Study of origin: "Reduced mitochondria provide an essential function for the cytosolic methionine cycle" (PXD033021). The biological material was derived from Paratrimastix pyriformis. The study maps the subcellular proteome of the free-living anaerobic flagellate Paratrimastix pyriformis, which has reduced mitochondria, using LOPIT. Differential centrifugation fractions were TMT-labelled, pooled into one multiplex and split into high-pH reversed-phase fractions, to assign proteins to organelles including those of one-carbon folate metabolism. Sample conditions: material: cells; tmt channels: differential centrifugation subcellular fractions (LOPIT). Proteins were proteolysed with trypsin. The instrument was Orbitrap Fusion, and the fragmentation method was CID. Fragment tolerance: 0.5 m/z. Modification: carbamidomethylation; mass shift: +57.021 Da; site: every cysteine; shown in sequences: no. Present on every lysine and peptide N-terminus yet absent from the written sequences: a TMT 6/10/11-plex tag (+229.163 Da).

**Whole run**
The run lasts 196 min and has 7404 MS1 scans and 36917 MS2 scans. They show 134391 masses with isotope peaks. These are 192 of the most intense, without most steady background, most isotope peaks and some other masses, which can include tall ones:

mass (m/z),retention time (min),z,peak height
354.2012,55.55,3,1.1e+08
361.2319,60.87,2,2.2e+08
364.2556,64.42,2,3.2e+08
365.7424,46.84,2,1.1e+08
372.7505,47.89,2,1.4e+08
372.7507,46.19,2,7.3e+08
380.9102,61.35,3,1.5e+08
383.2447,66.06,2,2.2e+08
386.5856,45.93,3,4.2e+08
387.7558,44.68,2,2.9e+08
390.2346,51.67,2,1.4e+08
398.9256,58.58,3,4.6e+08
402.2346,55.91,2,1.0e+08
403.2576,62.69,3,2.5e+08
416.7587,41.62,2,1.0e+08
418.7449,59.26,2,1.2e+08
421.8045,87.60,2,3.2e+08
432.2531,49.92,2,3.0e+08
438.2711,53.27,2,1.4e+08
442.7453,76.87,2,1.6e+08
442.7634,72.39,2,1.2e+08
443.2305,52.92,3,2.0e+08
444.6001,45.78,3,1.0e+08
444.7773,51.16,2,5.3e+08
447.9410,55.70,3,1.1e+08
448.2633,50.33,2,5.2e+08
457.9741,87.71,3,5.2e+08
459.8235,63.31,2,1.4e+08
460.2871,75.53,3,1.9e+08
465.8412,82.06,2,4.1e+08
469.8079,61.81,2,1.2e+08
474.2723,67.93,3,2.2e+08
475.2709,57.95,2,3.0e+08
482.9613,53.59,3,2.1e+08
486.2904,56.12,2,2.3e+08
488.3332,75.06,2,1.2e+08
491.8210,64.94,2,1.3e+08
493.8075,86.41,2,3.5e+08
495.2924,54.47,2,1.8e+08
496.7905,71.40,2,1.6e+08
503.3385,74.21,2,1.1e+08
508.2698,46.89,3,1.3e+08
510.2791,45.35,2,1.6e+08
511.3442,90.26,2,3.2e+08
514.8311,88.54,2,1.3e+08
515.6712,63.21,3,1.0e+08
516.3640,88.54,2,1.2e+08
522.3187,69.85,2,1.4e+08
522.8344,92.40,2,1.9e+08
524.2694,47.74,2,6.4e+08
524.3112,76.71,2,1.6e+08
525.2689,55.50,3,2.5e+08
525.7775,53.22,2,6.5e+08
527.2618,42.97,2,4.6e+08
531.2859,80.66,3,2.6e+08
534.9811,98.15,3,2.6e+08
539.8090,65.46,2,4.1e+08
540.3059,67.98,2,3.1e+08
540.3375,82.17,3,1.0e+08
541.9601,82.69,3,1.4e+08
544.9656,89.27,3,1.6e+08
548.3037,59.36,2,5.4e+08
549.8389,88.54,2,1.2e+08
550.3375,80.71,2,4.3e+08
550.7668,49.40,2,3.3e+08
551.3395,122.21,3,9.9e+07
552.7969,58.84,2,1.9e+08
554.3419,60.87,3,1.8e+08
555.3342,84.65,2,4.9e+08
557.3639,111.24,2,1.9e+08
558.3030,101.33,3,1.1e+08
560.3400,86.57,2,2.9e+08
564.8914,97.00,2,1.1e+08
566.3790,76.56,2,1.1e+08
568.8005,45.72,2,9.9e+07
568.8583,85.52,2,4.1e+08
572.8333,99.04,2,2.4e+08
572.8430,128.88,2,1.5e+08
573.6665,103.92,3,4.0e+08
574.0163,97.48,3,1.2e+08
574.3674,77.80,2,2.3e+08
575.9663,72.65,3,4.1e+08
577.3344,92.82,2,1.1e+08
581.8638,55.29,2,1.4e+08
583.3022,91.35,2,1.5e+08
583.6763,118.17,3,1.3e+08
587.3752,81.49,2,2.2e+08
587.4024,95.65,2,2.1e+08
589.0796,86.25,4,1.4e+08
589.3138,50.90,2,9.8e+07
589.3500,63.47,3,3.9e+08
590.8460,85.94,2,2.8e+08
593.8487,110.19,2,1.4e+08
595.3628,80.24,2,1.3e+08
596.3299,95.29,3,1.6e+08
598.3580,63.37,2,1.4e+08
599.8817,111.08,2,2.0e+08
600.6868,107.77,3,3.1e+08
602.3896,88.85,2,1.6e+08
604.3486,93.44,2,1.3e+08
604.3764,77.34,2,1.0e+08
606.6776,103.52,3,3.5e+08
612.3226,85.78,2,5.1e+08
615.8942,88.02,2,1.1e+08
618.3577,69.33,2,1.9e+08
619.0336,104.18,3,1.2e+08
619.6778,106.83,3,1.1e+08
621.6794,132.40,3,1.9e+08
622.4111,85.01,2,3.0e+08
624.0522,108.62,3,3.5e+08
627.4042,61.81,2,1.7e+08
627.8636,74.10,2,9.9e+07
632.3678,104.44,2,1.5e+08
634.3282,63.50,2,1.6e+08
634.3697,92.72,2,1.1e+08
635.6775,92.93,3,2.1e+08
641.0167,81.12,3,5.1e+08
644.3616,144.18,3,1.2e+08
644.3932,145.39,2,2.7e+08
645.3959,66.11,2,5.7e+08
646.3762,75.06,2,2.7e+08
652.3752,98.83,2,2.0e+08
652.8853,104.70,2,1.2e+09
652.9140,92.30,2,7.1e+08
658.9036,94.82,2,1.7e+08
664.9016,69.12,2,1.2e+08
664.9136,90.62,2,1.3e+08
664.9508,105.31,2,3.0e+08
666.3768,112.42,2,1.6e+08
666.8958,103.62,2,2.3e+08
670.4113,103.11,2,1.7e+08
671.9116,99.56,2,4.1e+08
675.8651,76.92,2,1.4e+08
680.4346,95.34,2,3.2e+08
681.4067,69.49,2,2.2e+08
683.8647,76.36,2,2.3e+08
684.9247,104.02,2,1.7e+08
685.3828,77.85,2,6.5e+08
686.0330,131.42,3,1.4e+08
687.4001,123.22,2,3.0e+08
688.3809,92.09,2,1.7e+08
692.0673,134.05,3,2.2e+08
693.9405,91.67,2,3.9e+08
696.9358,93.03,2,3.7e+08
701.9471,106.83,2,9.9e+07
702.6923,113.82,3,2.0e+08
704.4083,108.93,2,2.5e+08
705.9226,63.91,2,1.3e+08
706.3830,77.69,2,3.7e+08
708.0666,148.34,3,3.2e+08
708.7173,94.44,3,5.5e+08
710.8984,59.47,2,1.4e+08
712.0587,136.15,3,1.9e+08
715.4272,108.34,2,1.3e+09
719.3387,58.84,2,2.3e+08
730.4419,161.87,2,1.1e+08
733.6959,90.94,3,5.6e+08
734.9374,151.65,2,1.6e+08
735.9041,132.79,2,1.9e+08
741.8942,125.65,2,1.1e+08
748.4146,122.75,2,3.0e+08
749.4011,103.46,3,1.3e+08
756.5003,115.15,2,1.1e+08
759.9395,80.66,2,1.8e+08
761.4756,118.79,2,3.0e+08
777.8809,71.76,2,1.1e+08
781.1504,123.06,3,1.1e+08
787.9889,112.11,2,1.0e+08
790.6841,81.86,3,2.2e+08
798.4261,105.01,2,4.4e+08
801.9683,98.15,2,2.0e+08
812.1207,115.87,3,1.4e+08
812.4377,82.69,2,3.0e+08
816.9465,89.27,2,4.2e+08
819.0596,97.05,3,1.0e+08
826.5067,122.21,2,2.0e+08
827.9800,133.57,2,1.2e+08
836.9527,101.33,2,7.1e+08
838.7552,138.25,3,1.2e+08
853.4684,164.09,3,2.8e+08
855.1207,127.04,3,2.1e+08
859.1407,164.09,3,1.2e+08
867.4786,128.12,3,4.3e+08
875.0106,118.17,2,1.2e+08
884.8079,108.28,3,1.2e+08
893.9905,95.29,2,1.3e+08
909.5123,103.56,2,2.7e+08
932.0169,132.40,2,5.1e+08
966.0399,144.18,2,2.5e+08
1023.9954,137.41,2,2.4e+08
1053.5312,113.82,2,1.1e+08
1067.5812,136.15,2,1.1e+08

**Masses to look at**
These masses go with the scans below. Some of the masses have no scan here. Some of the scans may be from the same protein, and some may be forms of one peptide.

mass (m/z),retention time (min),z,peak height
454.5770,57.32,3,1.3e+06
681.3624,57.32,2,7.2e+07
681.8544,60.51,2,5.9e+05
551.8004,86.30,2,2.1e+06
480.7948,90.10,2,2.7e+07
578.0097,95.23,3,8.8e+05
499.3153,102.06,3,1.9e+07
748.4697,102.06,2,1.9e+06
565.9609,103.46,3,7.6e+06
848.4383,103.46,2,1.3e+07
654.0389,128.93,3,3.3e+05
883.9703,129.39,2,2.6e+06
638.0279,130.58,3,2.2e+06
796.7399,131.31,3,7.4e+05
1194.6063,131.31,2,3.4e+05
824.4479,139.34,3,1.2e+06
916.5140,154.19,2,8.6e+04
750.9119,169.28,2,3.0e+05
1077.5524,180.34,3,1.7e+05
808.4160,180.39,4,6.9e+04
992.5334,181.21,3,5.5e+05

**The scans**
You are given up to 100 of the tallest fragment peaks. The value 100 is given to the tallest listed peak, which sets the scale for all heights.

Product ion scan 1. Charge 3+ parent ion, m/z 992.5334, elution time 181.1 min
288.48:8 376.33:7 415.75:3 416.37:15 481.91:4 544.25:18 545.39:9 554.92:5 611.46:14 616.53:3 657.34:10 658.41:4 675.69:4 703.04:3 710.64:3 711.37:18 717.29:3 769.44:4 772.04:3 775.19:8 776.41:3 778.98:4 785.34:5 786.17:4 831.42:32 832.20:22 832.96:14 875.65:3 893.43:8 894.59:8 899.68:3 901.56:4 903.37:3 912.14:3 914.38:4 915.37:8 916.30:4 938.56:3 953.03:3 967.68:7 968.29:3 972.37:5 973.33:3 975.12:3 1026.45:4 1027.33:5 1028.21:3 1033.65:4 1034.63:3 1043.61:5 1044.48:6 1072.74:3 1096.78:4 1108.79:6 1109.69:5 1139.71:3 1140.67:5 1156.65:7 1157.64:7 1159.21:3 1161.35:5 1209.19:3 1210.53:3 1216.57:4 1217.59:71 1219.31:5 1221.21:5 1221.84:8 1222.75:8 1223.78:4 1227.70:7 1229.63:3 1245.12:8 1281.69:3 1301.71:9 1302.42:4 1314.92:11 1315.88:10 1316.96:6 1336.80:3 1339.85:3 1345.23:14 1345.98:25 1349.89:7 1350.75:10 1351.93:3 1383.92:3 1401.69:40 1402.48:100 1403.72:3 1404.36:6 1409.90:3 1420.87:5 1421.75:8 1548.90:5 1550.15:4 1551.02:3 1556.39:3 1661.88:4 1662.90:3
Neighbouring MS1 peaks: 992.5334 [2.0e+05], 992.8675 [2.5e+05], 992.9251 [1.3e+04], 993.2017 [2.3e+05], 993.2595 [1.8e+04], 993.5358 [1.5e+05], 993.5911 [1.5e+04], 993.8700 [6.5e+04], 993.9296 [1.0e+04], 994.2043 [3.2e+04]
Top candidate: YCVQLSQIQAQISALEEQLQQIR [99%]
Protein: Keratin, type I cytoskeletal 10 (KRT10, P13645, Homo sapiens) (or a close relative), a common contaminant
Peak assignments:
  288.48 y2
  416.37 y3
  544.25 y4
  611.46 b8(2+)
  657.34 y5
  658.41 y5 iso1
  711.37 b10(2+)
  831.42 b12(2+)
  1043.61 y8
  1108.79 b7
  1109.69 b7 iso1
  1156.65 y9
  1221.84 b8
  1222.75 b8 iso1
  1227.70 y10
  1314.92 y11
  1315.88 y11 iso1
  1349.89 b9
  1401.69 b22(2+)
  1420.87 b10
  1548.90 b11
  1661.88 b12
  1662.90 b12 iso1

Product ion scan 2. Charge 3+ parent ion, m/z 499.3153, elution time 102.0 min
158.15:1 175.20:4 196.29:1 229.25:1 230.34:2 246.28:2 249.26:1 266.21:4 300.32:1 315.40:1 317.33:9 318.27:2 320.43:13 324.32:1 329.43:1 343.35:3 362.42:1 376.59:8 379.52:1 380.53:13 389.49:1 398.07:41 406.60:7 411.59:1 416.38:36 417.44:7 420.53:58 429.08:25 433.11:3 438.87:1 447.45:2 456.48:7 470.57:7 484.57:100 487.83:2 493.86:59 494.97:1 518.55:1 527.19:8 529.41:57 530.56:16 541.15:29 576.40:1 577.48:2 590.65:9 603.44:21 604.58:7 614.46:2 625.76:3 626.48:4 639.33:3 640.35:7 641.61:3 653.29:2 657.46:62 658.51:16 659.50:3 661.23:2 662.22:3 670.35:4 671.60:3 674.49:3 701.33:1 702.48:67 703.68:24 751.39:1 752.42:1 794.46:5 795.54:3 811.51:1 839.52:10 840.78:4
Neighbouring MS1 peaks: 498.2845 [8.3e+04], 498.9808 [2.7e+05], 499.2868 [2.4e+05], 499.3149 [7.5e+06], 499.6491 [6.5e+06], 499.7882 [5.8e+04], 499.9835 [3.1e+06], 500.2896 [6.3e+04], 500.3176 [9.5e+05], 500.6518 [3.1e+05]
Top candidate: LIFVHQIVAAR [99%]
Protein: Succinate-semialdehyde dehydrogenase, mitochondrial (PAPYR_1330, A0ABQ8UZC9)
Peak assignments:
  175.20 y1
  246.28 y2
  317.33 y3
  343.35 b1
  398.07 y7(2+)
  416.38 y4
  417.44 y4 iso1
  420.53 b5(2+)
  447.45 y8(2+)
  456.48 b2
  484.57 b6(2+)
  529.41 y5
  530.56 y5 iso1
  541.15 b7(2+)
  590.65 b8(2+)
  603.44 b3
  604.58 b3 iso1
  657.46 y6
  658.51 y6 iso1
  674.49 a4
  702.48 b4
  703.68 b4 iso1
  794.46 y7
  795.54 y7 iso1
  839.52 b5

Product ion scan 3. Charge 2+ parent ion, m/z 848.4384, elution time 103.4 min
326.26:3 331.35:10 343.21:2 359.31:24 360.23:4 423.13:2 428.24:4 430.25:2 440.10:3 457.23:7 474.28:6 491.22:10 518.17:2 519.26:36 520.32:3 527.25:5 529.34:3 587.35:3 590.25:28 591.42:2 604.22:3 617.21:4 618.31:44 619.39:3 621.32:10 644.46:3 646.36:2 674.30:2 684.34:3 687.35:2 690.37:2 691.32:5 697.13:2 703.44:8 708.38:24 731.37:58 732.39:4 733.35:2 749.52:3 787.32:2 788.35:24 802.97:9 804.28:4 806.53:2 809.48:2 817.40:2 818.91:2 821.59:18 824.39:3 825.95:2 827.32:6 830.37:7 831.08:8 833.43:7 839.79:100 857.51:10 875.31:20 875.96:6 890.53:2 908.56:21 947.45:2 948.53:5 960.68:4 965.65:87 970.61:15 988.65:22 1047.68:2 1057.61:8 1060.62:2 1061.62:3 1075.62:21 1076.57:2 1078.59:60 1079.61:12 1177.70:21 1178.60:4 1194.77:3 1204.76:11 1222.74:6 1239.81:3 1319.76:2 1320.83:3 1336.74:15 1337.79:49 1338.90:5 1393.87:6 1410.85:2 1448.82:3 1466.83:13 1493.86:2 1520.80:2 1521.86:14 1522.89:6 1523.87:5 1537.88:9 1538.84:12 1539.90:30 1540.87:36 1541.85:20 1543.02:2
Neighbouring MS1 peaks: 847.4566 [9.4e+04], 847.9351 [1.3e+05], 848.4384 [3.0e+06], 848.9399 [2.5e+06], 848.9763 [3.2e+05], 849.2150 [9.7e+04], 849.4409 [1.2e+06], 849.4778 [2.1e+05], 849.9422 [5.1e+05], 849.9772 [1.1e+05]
Top candidate: ECVLGSLSFNGQR [99%]
Protein: Succinate-semialdehyde dehydrogenase, mitochondrial (PAPYR_1330, A0ABQ8UZC9)
Peak assignments:
  331.35 a1
  343.21 y3-17
  359.31 b1
  360.23 y3
  457.23 y4-17
  474.28 y4
  491.22 a2
  519.26 b2
  520.32 b2 iso1
  590.25 a3
  618.31 b3
  619.39 b3 iso1
  621.32 y5
  690.37 y6-18
  691.32 y6-17
  703.44 a4
  708.38 y6
  731.37 b4
  732.39 b4 iso1
  788.35 b5
  821.59 y7
  839.79 precursor-18(2+)
  857.51 b6-18
  890.53 y8-18
  908.56 y8
  947.45 y9-18
  948.53 y9-17
  965.65 y9
  970.61 b7-18
  988.65 b7
  1047.68 a8
  1057.61 b8-18
  1060.62 y10-18
  1061.62 y10-17
  1075.62 b8
  1076.57 b8 iso1
  1078.59 y10
  1079.61 y10 iso1
  1177.70 y11
  1178.60 y11 iso1
  1204.76 b9-18
  1222.74 b9
  1336.74 b10
  1337.79 y12
  1338.90 y12 iso1
  1393.87 b11
  1493.86 a12
  1521.86 b12
  1522.89 b12 iso1

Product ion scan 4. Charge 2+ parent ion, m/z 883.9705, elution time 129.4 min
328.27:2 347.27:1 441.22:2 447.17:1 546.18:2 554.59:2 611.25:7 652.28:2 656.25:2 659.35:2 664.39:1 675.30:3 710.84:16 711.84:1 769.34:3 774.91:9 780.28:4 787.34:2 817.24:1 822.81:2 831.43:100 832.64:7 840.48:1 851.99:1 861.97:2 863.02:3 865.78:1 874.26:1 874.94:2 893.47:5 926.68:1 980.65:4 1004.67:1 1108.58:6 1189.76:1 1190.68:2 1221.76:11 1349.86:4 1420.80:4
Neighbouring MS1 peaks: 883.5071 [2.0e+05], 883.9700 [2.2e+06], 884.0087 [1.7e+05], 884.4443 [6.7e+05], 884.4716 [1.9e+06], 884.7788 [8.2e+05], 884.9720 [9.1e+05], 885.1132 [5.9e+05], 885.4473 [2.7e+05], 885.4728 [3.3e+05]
Against scan 1, this peptide measures about 1208.65 Da lighter. The peaks in common include that scan's b7, b8, b9 and b10.
Top candidate: YCVQLSQIQAQIS [99%]
Protein: Keratin, type I cytoskeletal 10 (KRT10, P13645, Homo sapiens) (or a close relative), a common contaminant
Peak assignments:
  546.18 y5
  769.34 y7-18
  780.28 b4
  874.94 precursor-18(2+)
  893.47 b5
  980.65 b6
  1108.58 b7
  1221.76 b8
  1349.86 b9
  1420.80 b10

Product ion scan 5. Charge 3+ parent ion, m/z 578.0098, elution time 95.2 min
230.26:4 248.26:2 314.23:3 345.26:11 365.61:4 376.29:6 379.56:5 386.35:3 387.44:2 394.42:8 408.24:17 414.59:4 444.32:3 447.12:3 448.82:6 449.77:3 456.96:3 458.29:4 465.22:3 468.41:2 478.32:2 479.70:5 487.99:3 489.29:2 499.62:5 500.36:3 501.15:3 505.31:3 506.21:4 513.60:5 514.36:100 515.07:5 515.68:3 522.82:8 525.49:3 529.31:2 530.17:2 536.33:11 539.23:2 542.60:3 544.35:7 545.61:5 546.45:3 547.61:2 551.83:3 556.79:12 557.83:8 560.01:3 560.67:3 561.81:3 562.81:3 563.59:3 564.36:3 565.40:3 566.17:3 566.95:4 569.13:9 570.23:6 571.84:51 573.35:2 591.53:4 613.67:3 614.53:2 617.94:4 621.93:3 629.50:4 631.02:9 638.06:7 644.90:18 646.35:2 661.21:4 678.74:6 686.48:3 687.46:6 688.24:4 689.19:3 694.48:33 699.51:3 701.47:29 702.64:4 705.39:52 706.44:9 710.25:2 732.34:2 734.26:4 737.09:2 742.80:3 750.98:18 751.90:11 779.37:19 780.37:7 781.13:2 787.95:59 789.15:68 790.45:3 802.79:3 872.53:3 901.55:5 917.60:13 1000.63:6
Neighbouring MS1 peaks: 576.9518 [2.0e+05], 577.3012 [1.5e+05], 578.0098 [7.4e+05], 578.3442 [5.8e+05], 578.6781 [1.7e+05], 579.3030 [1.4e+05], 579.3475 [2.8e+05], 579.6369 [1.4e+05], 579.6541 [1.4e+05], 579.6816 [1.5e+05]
Top candidate: DIKPDNFLVGR [99%]
Protein: non-specific serine/threonine protein kinase (PAPYR_1101, A0ABQ8UTK6)
Peak assignments:
  345.26 b1
  408.24 b3(2+)
  444.32 y4
  458.29 b2
  514.36 b5(2+)
  644.90 b7(2+)
  694.48 y10(2+)
  701.47 b8(2+)
  705.39 y6
  706.44 y6 iso1
  750.98 b9(2+)
  779.37 b10(2+)
  917.60 y8

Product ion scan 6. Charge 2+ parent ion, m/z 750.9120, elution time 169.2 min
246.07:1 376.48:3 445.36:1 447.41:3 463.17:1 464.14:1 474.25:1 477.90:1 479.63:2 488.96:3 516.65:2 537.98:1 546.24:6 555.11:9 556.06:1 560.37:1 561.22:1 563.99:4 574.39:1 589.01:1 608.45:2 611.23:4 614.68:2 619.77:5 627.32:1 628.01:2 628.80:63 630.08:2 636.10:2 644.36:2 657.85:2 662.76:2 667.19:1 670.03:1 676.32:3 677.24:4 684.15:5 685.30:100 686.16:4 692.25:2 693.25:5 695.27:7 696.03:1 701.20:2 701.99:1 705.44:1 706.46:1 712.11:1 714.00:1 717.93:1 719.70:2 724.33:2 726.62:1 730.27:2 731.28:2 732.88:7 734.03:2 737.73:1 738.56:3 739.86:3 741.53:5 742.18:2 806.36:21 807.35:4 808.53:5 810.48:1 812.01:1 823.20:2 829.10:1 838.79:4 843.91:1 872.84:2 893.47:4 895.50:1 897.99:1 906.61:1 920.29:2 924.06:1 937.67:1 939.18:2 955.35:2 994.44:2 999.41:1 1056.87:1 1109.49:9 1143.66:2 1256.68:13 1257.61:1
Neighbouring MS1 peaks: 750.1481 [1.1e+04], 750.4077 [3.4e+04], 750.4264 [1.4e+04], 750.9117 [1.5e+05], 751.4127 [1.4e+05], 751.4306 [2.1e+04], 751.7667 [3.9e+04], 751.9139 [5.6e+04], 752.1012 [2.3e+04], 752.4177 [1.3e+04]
Top candidate: QSTFLSTDFLL [99%]
Protein: Succinate-semialdehyde dehydrogenase, mitochondrial (PAPYR_1330, A0ABQ8UZC9)
Peak assignments:
  546.24 b3
  676.32 b4-17
  677.24 y6-18
  693.25 b4
  695.27 y6
  806.36 b5
  807.35 b5 iso1
  808.53 y7
  893.47 b6
  1109.49 b8
  1256.68 b9
  1257.61 b9 iso1

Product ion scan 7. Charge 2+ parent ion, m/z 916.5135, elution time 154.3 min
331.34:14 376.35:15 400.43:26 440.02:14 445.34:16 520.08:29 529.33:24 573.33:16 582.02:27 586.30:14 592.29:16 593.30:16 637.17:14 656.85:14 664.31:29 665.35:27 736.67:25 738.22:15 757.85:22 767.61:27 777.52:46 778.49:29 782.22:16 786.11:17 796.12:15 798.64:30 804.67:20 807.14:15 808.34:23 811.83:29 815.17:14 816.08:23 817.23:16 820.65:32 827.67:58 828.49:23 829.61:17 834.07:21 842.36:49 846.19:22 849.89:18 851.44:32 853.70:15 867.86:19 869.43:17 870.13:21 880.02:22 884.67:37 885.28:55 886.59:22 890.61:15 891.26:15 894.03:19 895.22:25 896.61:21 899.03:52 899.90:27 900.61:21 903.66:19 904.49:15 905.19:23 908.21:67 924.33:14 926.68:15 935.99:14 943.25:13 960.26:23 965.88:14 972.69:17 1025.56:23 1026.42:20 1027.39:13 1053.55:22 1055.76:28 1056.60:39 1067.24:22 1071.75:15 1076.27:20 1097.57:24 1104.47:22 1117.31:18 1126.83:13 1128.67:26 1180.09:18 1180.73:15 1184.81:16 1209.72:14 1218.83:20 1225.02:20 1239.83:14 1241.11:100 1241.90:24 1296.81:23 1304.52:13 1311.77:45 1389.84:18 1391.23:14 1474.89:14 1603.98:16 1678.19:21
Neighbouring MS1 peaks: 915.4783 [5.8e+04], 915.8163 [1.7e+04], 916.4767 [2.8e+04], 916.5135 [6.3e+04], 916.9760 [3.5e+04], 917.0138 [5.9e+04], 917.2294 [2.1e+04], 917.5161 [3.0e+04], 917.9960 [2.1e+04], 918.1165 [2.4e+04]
Top candidate: EYAALFTATYLALR [45%]
Protein: COMM domain-containing protein 5 (PAPYR_156, A0ABQ8UWU2), if the peptide is right
Peak assignments:
  331.34 a1
  664.31 b4
  777.52 b5
  778.49 b5 iso1
  896.61 a6
  924.33 b6
  1025.56 b7
  1055.76 y9
  1239.83 y11

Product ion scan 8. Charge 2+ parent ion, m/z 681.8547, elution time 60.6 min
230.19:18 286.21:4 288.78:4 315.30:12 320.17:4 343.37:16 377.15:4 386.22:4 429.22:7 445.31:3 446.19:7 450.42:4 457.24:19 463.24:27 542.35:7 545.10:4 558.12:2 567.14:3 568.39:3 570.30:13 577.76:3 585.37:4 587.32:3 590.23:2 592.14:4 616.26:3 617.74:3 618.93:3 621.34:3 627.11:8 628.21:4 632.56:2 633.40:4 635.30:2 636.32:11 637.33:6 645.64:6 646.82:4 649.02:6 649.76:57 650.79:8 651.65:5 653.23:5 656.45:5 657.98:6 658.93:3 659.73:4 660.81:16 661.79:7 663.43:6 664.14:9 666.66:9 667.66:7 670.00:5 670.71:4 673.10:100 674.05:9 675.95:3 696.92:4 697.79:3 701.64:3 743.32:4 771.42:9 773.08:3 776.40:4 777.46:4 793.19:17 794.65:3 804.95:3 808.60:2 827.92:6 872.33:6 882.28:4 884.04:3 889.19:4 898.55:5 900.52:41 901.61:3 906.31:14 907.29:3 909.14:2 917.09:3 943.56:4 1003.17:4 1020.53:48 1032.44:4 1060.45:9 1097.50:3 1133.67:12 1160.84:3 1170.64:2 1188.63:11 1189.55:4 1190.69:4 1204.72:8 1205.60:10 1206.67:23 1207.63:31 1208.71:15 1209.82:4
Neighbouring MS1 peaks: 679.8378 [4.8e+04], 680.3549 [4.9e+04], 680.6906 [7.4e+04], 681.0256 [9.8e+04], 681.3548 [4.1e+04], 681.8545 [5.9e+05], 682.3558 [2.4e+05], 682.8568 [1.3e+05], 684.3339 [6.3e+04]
Top candidate: INLNSQ(deam)CQR [99%]
Protein: Succinate-semialdehyde dehydrogenase, mitochondrial (PAPYR_1330, A0ABQ8UZC9)
Peak assignments:
  315.30 a1
  343.37 b1
  429.22 a2
  446.19 y3-17
  457.24 b2
  463.24 y3
  542.35 a3
  570.30 b3
  592.14 y4
  673.10 precursor-18(2+)
  771.42 b5
  793.19 y6
  900.52 b6
  901.61 b6 iso1
  906.31 y7
  907.29 y7 iso1
  1020.53 y8
  1060.45 b7
  1188.63 b8
  1189.55 b8 iso1

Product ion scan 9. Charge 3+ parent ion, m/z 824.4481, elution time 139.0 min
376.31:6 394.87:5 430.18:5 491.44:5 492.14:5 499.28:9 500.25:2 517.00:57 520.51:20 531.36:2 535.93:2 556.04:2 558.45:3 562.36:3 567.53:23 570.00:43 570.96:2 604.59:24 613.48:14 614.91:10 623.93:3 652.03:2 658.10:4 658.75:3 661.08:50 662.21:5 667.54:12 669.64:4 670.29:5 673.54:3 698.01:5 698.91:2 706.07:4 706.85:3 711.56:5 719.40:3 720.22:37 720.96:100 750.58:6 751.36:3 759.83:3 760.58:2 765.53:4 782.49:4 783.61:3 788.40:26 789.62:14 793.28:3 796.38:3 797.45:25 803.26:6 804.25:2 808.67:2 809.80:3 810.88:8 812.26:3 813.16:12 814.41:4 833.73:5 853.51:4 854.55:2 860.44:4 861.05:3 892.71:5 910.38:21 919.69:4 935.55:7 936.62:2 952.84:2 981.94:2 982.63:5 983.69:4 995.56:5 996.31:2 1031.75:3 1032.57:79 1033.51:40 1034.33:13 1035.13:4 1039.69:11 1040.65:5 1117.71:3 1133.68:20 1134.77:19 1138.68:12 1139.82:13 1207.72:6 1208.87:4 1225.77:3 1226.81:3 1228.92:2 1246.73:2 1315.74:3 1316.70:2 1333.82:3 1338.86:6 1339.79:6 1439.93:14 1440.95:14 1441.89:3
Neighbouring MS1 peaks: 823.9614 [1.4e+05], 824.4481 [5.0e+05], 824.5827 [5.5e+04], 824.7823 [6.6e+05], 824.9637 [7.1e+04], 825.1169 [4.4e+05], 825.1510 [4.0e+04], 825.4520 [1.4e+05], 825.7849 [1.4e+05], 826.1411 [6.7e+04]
Top candidate: VGLPWAEGVSLTPM(ox)PEADK [99%]
Protein: Succinate-semialdehyde dehydrogenase, mitochondrial (PAPYR_1330, A0ABQ8UZC9)
Peak assignments:
  376.31 y1
  491.44 y2
  499.28 b3
  500.25 b3 iso1
  517.00 y7(2+)
  520.51 b8(2+)
  562.36 y3
  567.53 y8(2+)
  570.00 b9(2+)
  604.59 b10-18(2+)
  613.48 b10(2+)
  614.91 y9-18(2+)
  623.93 y9(2+)
  661.08 b11-18(2+)
  667.54 y10(2+)
  720.22 b12(2+)
  782.49 b5
  788.40 y5
  853.51 b6
  854.55 b6 iso1
  935.55 y6
  936.62 y6 iso1
  982.63 b7
  983.69 b7 iso1
  1032.57 y7
  1033.51 y7 iso1
  1039.69 b8
  1040.65 b8 iso1
  1133.68 y8
  1138.68 b9
  1207.72 b10-18
  1208.87 b10-18 iso1
  1225.77 b10
  1246.73 y9
  1333.82 y10
  1338.86 b11
  1339.79 b11 iso1
  1439.93 b12
  1440.95 b12 iso1

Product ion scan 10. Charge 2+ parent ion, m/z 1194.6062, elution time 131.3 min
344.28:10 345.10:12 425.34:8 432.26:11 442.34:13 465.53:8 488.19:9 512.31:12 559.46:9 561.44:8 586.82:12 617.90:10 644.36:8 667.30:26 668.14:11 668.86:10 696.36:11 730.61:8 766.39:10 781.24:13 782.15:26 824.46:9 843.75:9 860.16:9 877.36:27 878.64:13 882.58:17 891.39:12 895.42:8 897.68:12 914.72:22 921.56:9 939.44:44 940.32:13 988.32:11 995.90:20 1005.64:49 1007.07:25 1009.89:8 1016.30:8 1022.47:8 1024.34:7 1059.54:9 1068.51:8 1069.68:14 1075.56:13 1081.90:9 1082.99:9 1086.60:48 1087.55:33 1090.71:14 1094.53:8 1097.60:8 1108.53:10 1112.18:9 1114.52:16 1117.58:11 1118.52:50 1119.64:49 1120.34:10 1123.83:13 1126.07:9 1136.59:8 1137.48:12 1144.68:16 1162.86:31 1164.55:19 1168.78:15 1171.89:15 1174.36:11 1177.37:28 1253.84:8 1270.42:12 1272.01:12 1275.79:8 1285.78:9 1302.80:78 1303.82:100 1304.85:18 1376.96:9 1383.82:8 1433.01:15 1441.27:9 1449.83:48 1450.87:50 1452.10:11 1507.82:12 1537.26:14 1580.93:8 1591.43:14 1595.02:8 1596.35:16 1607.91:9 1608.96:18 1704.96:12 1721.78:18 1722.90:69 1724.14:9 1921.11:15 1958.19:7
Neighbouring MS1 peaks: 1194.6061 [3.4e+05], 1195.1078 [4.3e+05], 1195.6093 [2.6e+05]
Top candidate: DSPYGQQLAIFGTNPTEIAH [99%]
Protein: Succinate-semialdehyde dehydrogenase, mitochondrial (PAPYR_1330, A0ABQ8UZC9)
Peak assignments:
  345.10 b1
  432.26 b2
  667.30 y6
  668.14 y6 iso1
  781.24 y7
  877.36 b6
  882.58 y8
  921.56 y9-18 or y17-18(2+)
  939.44 y9
  940.32 y9 iso1
  1005.64 b7
  1022.47 y19(2+)
  1068.51 y10-18
  1086.60 y10
  1087.55 y10 iso1
  1090.71 a8
  1118.52 b8
  1285.78 b10-17
  1302.80 b10
  1383.82 y13
  1449.83 b11
  1450.87 b11 iso1
  1607.91 b13
  1704.96 b14-17
  1721.78 b14

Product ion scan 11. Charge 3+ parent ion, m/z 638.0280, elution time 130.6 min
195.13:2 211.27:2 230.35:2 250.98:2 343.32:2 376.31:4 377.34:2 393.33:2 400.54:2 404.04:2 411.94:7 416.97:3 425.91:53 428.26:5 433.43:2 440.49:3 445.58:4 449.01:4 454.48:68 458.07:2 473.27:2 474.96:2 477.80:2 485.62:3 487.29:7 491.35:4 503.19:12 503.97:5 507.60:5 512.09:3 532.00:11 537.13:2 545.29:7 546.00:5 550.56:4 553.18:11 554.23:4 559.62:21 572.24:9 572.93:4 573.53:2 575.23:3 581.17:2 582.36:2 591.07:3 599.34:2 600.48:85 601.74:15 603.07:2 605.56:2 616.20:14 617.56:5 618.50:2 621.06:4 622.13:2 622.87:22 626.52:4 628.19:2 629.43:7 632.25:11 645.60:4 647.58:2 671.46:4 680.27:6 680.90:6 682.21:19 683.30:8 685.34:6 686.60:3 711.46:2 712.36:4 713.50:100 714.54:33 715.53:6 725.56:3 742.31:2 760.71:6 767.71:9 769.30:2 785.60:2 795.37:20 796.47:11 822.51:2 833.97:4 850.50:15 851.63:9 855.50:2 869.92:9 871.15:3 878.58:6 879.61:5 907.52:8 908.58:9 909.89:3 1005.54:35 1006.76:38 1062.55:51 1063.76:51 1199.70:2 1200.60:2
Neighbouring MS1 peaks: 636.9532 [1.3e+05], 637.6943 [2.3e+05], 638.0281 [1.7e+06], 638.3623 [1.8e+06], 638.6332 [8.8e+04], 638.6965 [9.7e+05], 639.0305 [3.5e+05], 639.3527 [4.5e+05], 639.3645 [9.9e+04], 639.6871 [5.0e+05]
Top candidate: LGSLLHGPILECFAR [99%]
Protein: Succinate-semialdehyde dehydrogenase, mitochondrial (PAPYR_1330, A0ABQ8UZC9)
Peak assignments:
  425.91 b6(2+)
  454.48 b7(2+)
  487.29 b3
  503.19 y8(2+) or b8(2+)
  532.00 y9(2+)
  553.18 y4
  554.23 y4 iso1
  559.62 b9(2+)
  582.36 b4-18
  600.48 y10(2+) or b4
  616.20 b10(2+)
  632.25 precursor-18(3+)
  682.21 y5
  683.30 y5 iso1
  713.50 b5 or y12(2+)
  785.60 y14(2+)
  795.37 y6
  796.47 y6 iso1
  833.97 b13(2+)
  850.50 b6
  851.63 b6 iso1
  869.92 b14(2+)
  907.52 b7
  908.58 y7
  1005.54 y8
  1062.55 y9
  1199.70 y10

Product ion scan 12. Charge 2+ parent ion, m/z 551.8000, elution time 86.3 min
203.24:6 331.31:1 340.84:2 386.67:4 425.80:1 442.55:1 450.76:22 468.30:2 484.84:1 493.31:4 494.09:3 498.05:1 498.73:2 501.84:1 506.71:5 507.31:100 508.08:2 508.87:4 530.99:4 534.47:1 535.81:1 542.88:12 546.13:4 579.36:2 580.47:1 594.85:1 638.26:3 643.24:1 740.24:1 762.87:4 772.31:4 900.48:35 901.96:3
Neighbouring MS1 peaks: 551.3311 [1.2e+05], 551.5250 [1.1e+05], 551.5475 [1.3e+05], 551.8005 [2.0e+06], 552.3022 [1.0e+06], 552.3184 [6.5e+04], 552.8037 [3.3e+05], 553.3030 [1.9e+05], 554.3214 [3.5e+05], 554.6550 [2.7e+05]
Top candidate: none found

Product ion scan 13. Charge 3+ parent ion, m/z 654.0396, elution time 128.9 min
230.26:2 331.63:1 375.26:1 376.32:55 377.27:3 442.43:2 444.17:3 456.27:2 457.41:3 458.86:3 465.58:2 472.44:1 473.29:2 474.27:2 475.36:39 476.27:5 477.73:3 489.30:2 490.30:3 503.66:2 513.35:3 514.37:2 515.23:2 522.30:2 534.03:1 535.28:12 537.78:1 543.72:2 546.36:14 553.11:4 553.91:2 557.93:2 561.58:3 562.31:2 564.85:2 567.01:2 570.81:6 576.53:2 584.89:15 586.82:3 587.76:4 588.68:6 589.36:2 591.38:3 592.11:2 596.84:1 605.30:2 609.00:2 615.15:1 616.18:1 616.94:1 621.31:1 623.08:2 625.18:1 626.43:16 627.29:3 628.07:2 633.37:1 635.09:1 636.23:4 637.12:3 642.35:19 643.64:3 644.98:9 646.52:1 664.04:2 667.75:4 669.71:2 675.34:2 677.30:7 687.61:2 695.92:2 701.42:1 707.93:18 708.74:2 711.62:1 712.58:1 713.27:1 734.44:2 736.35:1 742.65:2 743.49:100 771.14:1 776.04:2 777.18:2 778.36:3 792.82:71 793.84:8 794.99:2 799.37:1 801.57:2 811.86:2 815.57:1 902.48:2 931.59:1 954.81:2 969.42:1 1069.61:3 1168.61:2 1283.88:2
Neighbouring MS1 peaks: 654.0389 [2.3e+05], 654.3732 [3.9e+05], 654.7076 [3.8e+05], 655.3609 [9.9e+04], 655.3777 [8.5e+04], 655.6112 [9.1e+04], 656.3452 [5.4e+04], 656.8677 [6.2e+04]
Top candidate: AIVLPCADVDMAVK [99%]
Protein: Succinate-semialdehyde dehydrogenase, mitochondrial (PAPYR_1330, A0ABQ8UZC9)
Peak assignments:
  376.32 y1
  377.27 y1 iso1
  457.41 y2-18
  475.36 y2
  476.27 y2 iso1
  477.73 b7(2+)
  513.35 b3
  535.28 b8(2+)
  546.36 y3
  584.89 b9(2+)
  626.43 b4
  627.29 b4 iso1
  642.35 b10(2+)
  667.75 y10(2+)
  677.30 y4
  707.93 b11(2+)
  743.49 b12(2+)
  792.82 b13(2+)
  1069.61 b8

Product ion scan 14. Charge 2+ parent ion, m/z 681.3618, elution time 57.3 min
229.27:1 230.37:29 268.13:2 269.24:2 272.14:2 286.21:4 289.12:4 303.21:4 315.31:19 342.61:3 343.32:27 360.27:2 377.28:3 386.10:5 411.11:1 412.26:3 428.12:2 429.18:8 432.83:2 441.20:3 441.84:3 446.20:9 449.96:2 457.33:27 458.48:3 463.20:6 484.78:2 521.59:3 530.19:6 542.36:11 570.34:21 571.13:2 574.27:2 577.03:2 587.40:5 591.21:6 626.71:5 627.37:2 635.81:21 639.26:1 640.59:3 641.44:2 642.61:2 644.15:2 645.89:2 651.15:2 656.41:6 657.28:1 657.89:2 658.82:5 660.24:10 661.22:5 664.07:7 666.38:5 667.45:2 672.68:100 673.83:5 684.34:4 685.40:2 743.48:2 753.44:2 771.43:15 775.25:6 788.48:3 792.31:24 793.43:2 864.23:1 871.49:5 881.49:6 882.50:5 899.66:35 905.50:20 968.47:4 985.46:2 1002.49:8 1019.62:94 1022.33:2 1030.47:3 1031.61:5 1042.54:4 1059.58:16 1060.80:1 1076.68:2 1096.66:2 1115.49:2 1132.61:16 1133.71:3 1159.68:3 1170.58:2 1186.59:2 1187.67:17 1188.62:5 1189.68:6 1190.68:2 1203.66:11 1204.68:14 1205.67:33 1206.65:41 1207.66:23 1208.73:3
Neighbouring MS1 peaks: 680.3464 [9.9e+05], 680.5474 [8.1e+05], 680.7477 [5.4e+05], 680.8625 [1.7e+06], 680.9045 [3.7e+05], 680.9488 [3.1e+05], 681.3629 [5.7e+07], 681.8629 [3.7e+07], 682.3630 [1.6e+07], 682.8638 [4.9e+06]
Relative to scan 8, this peptide measures about 0.99 Da lighter. The peaks in common include that scan's b1, b2, b3, b5 and y3.
Top candidate: INLNSQCQR [99%]
Protein: Succinate-semialdehyde dehydrogenase, mitochondrial (PAPYR_1330, A0ABQ8UZC9)
Peak assignments:
  286.21 y2-17
  303.21 y2
  315.31 a1
  343.32 b1
  446.20 y3-17
  457.33 b2
  458.48 b2 iso1
  463.20 y3
  542.36 a3
  570.34 b3
  574.27 y4-17
  660.24 y5-18
  666.38 b4-18
  672.68 precursor-18(2+)
  743.48 a5
  753.44 b5-18
  771.43 b5
  792.31 y6
  793.43 y6 iso1
  881.49 b6-18
  899.66 b6
  905.50 y7
  1002.49 y8-17
  1019.62 y8
  1031.61 a7
  1042.54 b7-17
  1059.58 b7
  1159.68 a8
  1187.67 b8
  1188.62 b8 iso1

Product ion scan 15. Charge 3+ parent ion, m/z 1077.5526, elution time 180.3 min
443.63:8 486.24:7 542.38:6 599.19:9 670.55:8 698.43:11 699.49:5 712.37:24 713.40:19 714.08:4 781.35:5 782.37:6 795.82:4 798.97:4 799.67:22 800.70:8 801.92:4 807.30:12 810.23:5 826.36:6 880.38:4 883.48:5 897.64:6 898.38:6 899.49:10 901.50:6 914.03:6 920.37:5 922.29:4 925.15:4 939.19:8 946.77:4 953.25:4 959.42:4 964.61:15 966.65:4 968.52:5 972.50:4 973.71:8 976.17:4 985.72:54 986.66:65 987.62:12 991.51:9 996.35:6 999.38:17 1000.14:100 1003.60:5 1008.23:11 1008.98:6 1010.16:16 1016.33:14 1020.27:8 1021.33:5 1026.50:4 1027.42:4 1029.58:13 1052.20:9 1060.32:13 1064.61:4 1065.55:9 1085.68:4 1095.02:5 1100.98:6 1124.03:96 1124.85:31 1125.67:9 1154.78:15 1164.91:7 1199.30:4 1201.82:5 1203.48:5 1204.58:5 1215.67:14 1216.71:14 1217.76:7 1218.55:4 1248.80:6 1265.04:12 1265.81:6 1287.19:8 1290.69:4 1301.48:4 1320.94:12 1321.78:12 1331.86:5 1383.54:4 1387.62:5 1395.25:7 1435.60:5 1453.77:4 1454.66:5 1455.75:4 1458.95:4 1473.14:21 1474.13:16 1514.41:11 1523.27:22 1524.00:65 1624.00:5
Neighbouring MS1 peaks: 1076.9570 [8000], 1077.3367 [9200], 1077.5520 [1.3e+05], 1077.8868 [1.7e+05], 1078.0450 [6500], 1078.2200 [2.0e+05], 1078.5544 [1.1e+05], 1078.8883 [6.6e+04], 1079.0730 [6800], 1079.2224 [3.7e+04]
Top candidate: GAQLINAEQGGGQCTETAMVPAILFGVTPA [90%]
Protein: Succinate-semialdehyde dehydrogenase, mitochondrial (PAPYR_1330, A0ABQ8UZC9)
Peak assignments:
  486.24 b3
  712.37 b5
  897.64 b7
  985.72 y10
  1026.50 b8
  1124.03 b20(2+)
  1154.78 b9
  1215.67 y12
  1320.94 b24(2+)
  1453.77 b13
  1523.27 b28(2+)

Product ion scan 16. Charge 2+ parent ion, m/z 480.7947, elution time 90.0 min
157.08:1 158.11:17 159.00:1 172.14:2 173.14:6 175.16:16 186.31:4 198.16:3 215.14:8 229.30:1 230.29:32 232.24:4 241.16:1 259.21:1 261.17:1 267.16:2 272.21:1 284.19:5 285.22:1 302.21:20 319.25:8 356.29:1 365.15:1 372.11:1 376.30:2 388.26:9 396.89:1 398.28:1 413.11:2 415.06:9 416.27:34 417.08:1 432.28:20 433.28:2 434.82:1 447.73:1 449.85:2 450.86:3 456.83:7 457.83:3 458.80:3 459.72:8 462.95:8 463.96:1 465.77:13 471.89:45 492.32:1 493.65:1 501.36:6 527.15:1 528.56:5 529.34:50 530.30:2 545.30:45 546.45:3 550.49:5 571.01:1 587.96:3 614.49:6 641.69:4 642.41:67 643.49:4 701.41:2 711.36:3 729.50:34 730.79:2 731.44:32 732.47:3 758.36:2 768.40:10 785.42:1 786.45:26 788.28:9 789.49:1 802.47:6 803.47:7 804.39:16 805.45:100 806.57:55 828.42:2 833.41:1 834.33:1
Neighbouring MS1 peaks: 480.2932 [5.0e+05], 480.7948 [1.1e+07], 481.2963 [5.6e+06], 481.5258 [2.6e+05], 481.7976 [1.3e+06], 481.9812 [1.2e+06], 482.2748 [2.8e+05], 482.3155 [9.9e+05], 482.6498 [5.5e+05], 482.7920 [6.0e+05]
Top candidate: not identified

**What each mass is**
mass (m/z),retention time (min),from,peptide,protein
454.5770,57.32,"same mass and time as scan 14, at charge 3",INLNSQCQR,"Succinate-semialdehyde dehydrogenase, mitochondrial (A0ABQ8UZC9)"
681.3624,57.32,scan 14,INLNSQCQR,"Succinate-semialdehyde dehydrogenase, mitochondrial (A0ABQ8UZC9)"
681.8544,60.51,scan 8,INLNSQ(deam)CQR,"Succinate-semialdehyde dehydrogenase, mitochondrial (A0ABQ8UZC9)"
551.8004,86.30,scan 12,unknown,-
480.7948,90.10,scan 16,unknown,-
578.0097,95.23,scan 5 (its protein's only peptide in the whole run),DIKPDNFLVGR,non-specific serine/threonine protein kinase (A0ABQ8UTK6) (rests on one peptide)
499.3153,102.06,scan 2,LIFVHQIVAAR,"Succinate-semialdehyde dehydrogenase, mitochondrial (A0ABQ8UZC9)"
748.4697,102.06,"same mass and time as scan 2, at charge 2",LIFVHQIVAAR,"Succinate-semialdehyde dehydrogenase, mitochondrial (A0ABQ8UZC9)"
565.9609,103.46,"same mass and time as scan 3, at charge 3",ECVLGSLSFNGQR,"Succinate-semialdehyde dehydrogenase, mitochondrial (A0ABQ8UZC9)"
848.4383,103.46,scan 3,ECVLGSLSFNGQR,"Succinate-semialdehyde dehydrogenase, mitochondrial (A0ABQ8UZC9)"
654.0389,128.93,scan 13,AIVLPCADVDMAVK,"Succinate-semialdehyde dehydrogenase, mitochondrial (A0ABQ8UZC9)"
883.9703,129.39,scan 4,YCVQLSQIQAQIS,"KRT10 of Homo sapiens (or a close relative), a contaminant"
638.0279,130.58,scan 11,LGSLLHGPILECFAR,"Succinate-semialdehyde dehydrogenase, mitochondrial (A0ABQ8UZC9)"
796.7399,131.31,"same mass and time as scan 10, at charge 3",DSPYGQQLAIFGTNPTEIAH,"Succinate-semialdehyde dehydrogenase, mitochondrial (A0ABQ8UZC9)"
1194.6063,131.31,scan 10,DSPYGQQLAIFGTNPTEIAH,"Succinate-semialdehyde dehydrogenase, mitochondrial (A0ABQ8UZC9)"
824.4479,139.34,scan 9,VGLPWAEGVSLTPM(ox)PEADK,"Succinate-semialdehyde dehydrogenase, mitochondrial (A0ABQ8UZC9)"
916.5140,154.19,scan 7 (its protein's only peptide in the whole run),EYAALFTATYLALR (only a guess),"COMM domain-containing protein 5 (A0ABQ8UWU2), if the peptide is right (rests on one peptide)"
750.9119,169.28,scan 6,QSTFLSTDFLL,"Succinate-semialdehyde dehydrogenase, mitochondrial (A0ABQ8UZC9)"
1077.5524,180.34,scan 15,GAQLINAEQGGGQCTETAMVPAILFGVTPA,"Succinate-semialdehyde dehydrogenase, mitochondrial (A0ABQ8UZC9)"
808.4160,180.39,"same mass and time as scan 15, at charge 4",GAQLINAEQGGGQCTETAMVPAILFGVTPA,"Succinate-semialdehyde dehydrogenase, mitochondrial (A0ABQ8UZC9)"
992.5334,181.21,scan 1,YCVQLSQIQAQISALEEQLQQIR,"KRT10 of Homo sapiens (or a close relative), a contaminant"

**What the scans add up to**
- Scans 1 and 4: 2 peptides of Keratin, type I cytoskeletal 10 (KRT10, P13645, Homo sapiens), a common contaminant. These scans cover residues 400-422 of its 584 residues.
- Scans 2, 3, 6, 8, 9, 10, 11, 13, 14 and 15: 9 peptides of Succinate-semialdehyde dehydrogenase, mitochondrial (PAPYR_1330, A0ABQ8UZC9). These scans cover residues 242-256, 318-344, 350-360, 374-392, 407-436, 466-485, 497-505 and 558-568 of its 568 residues.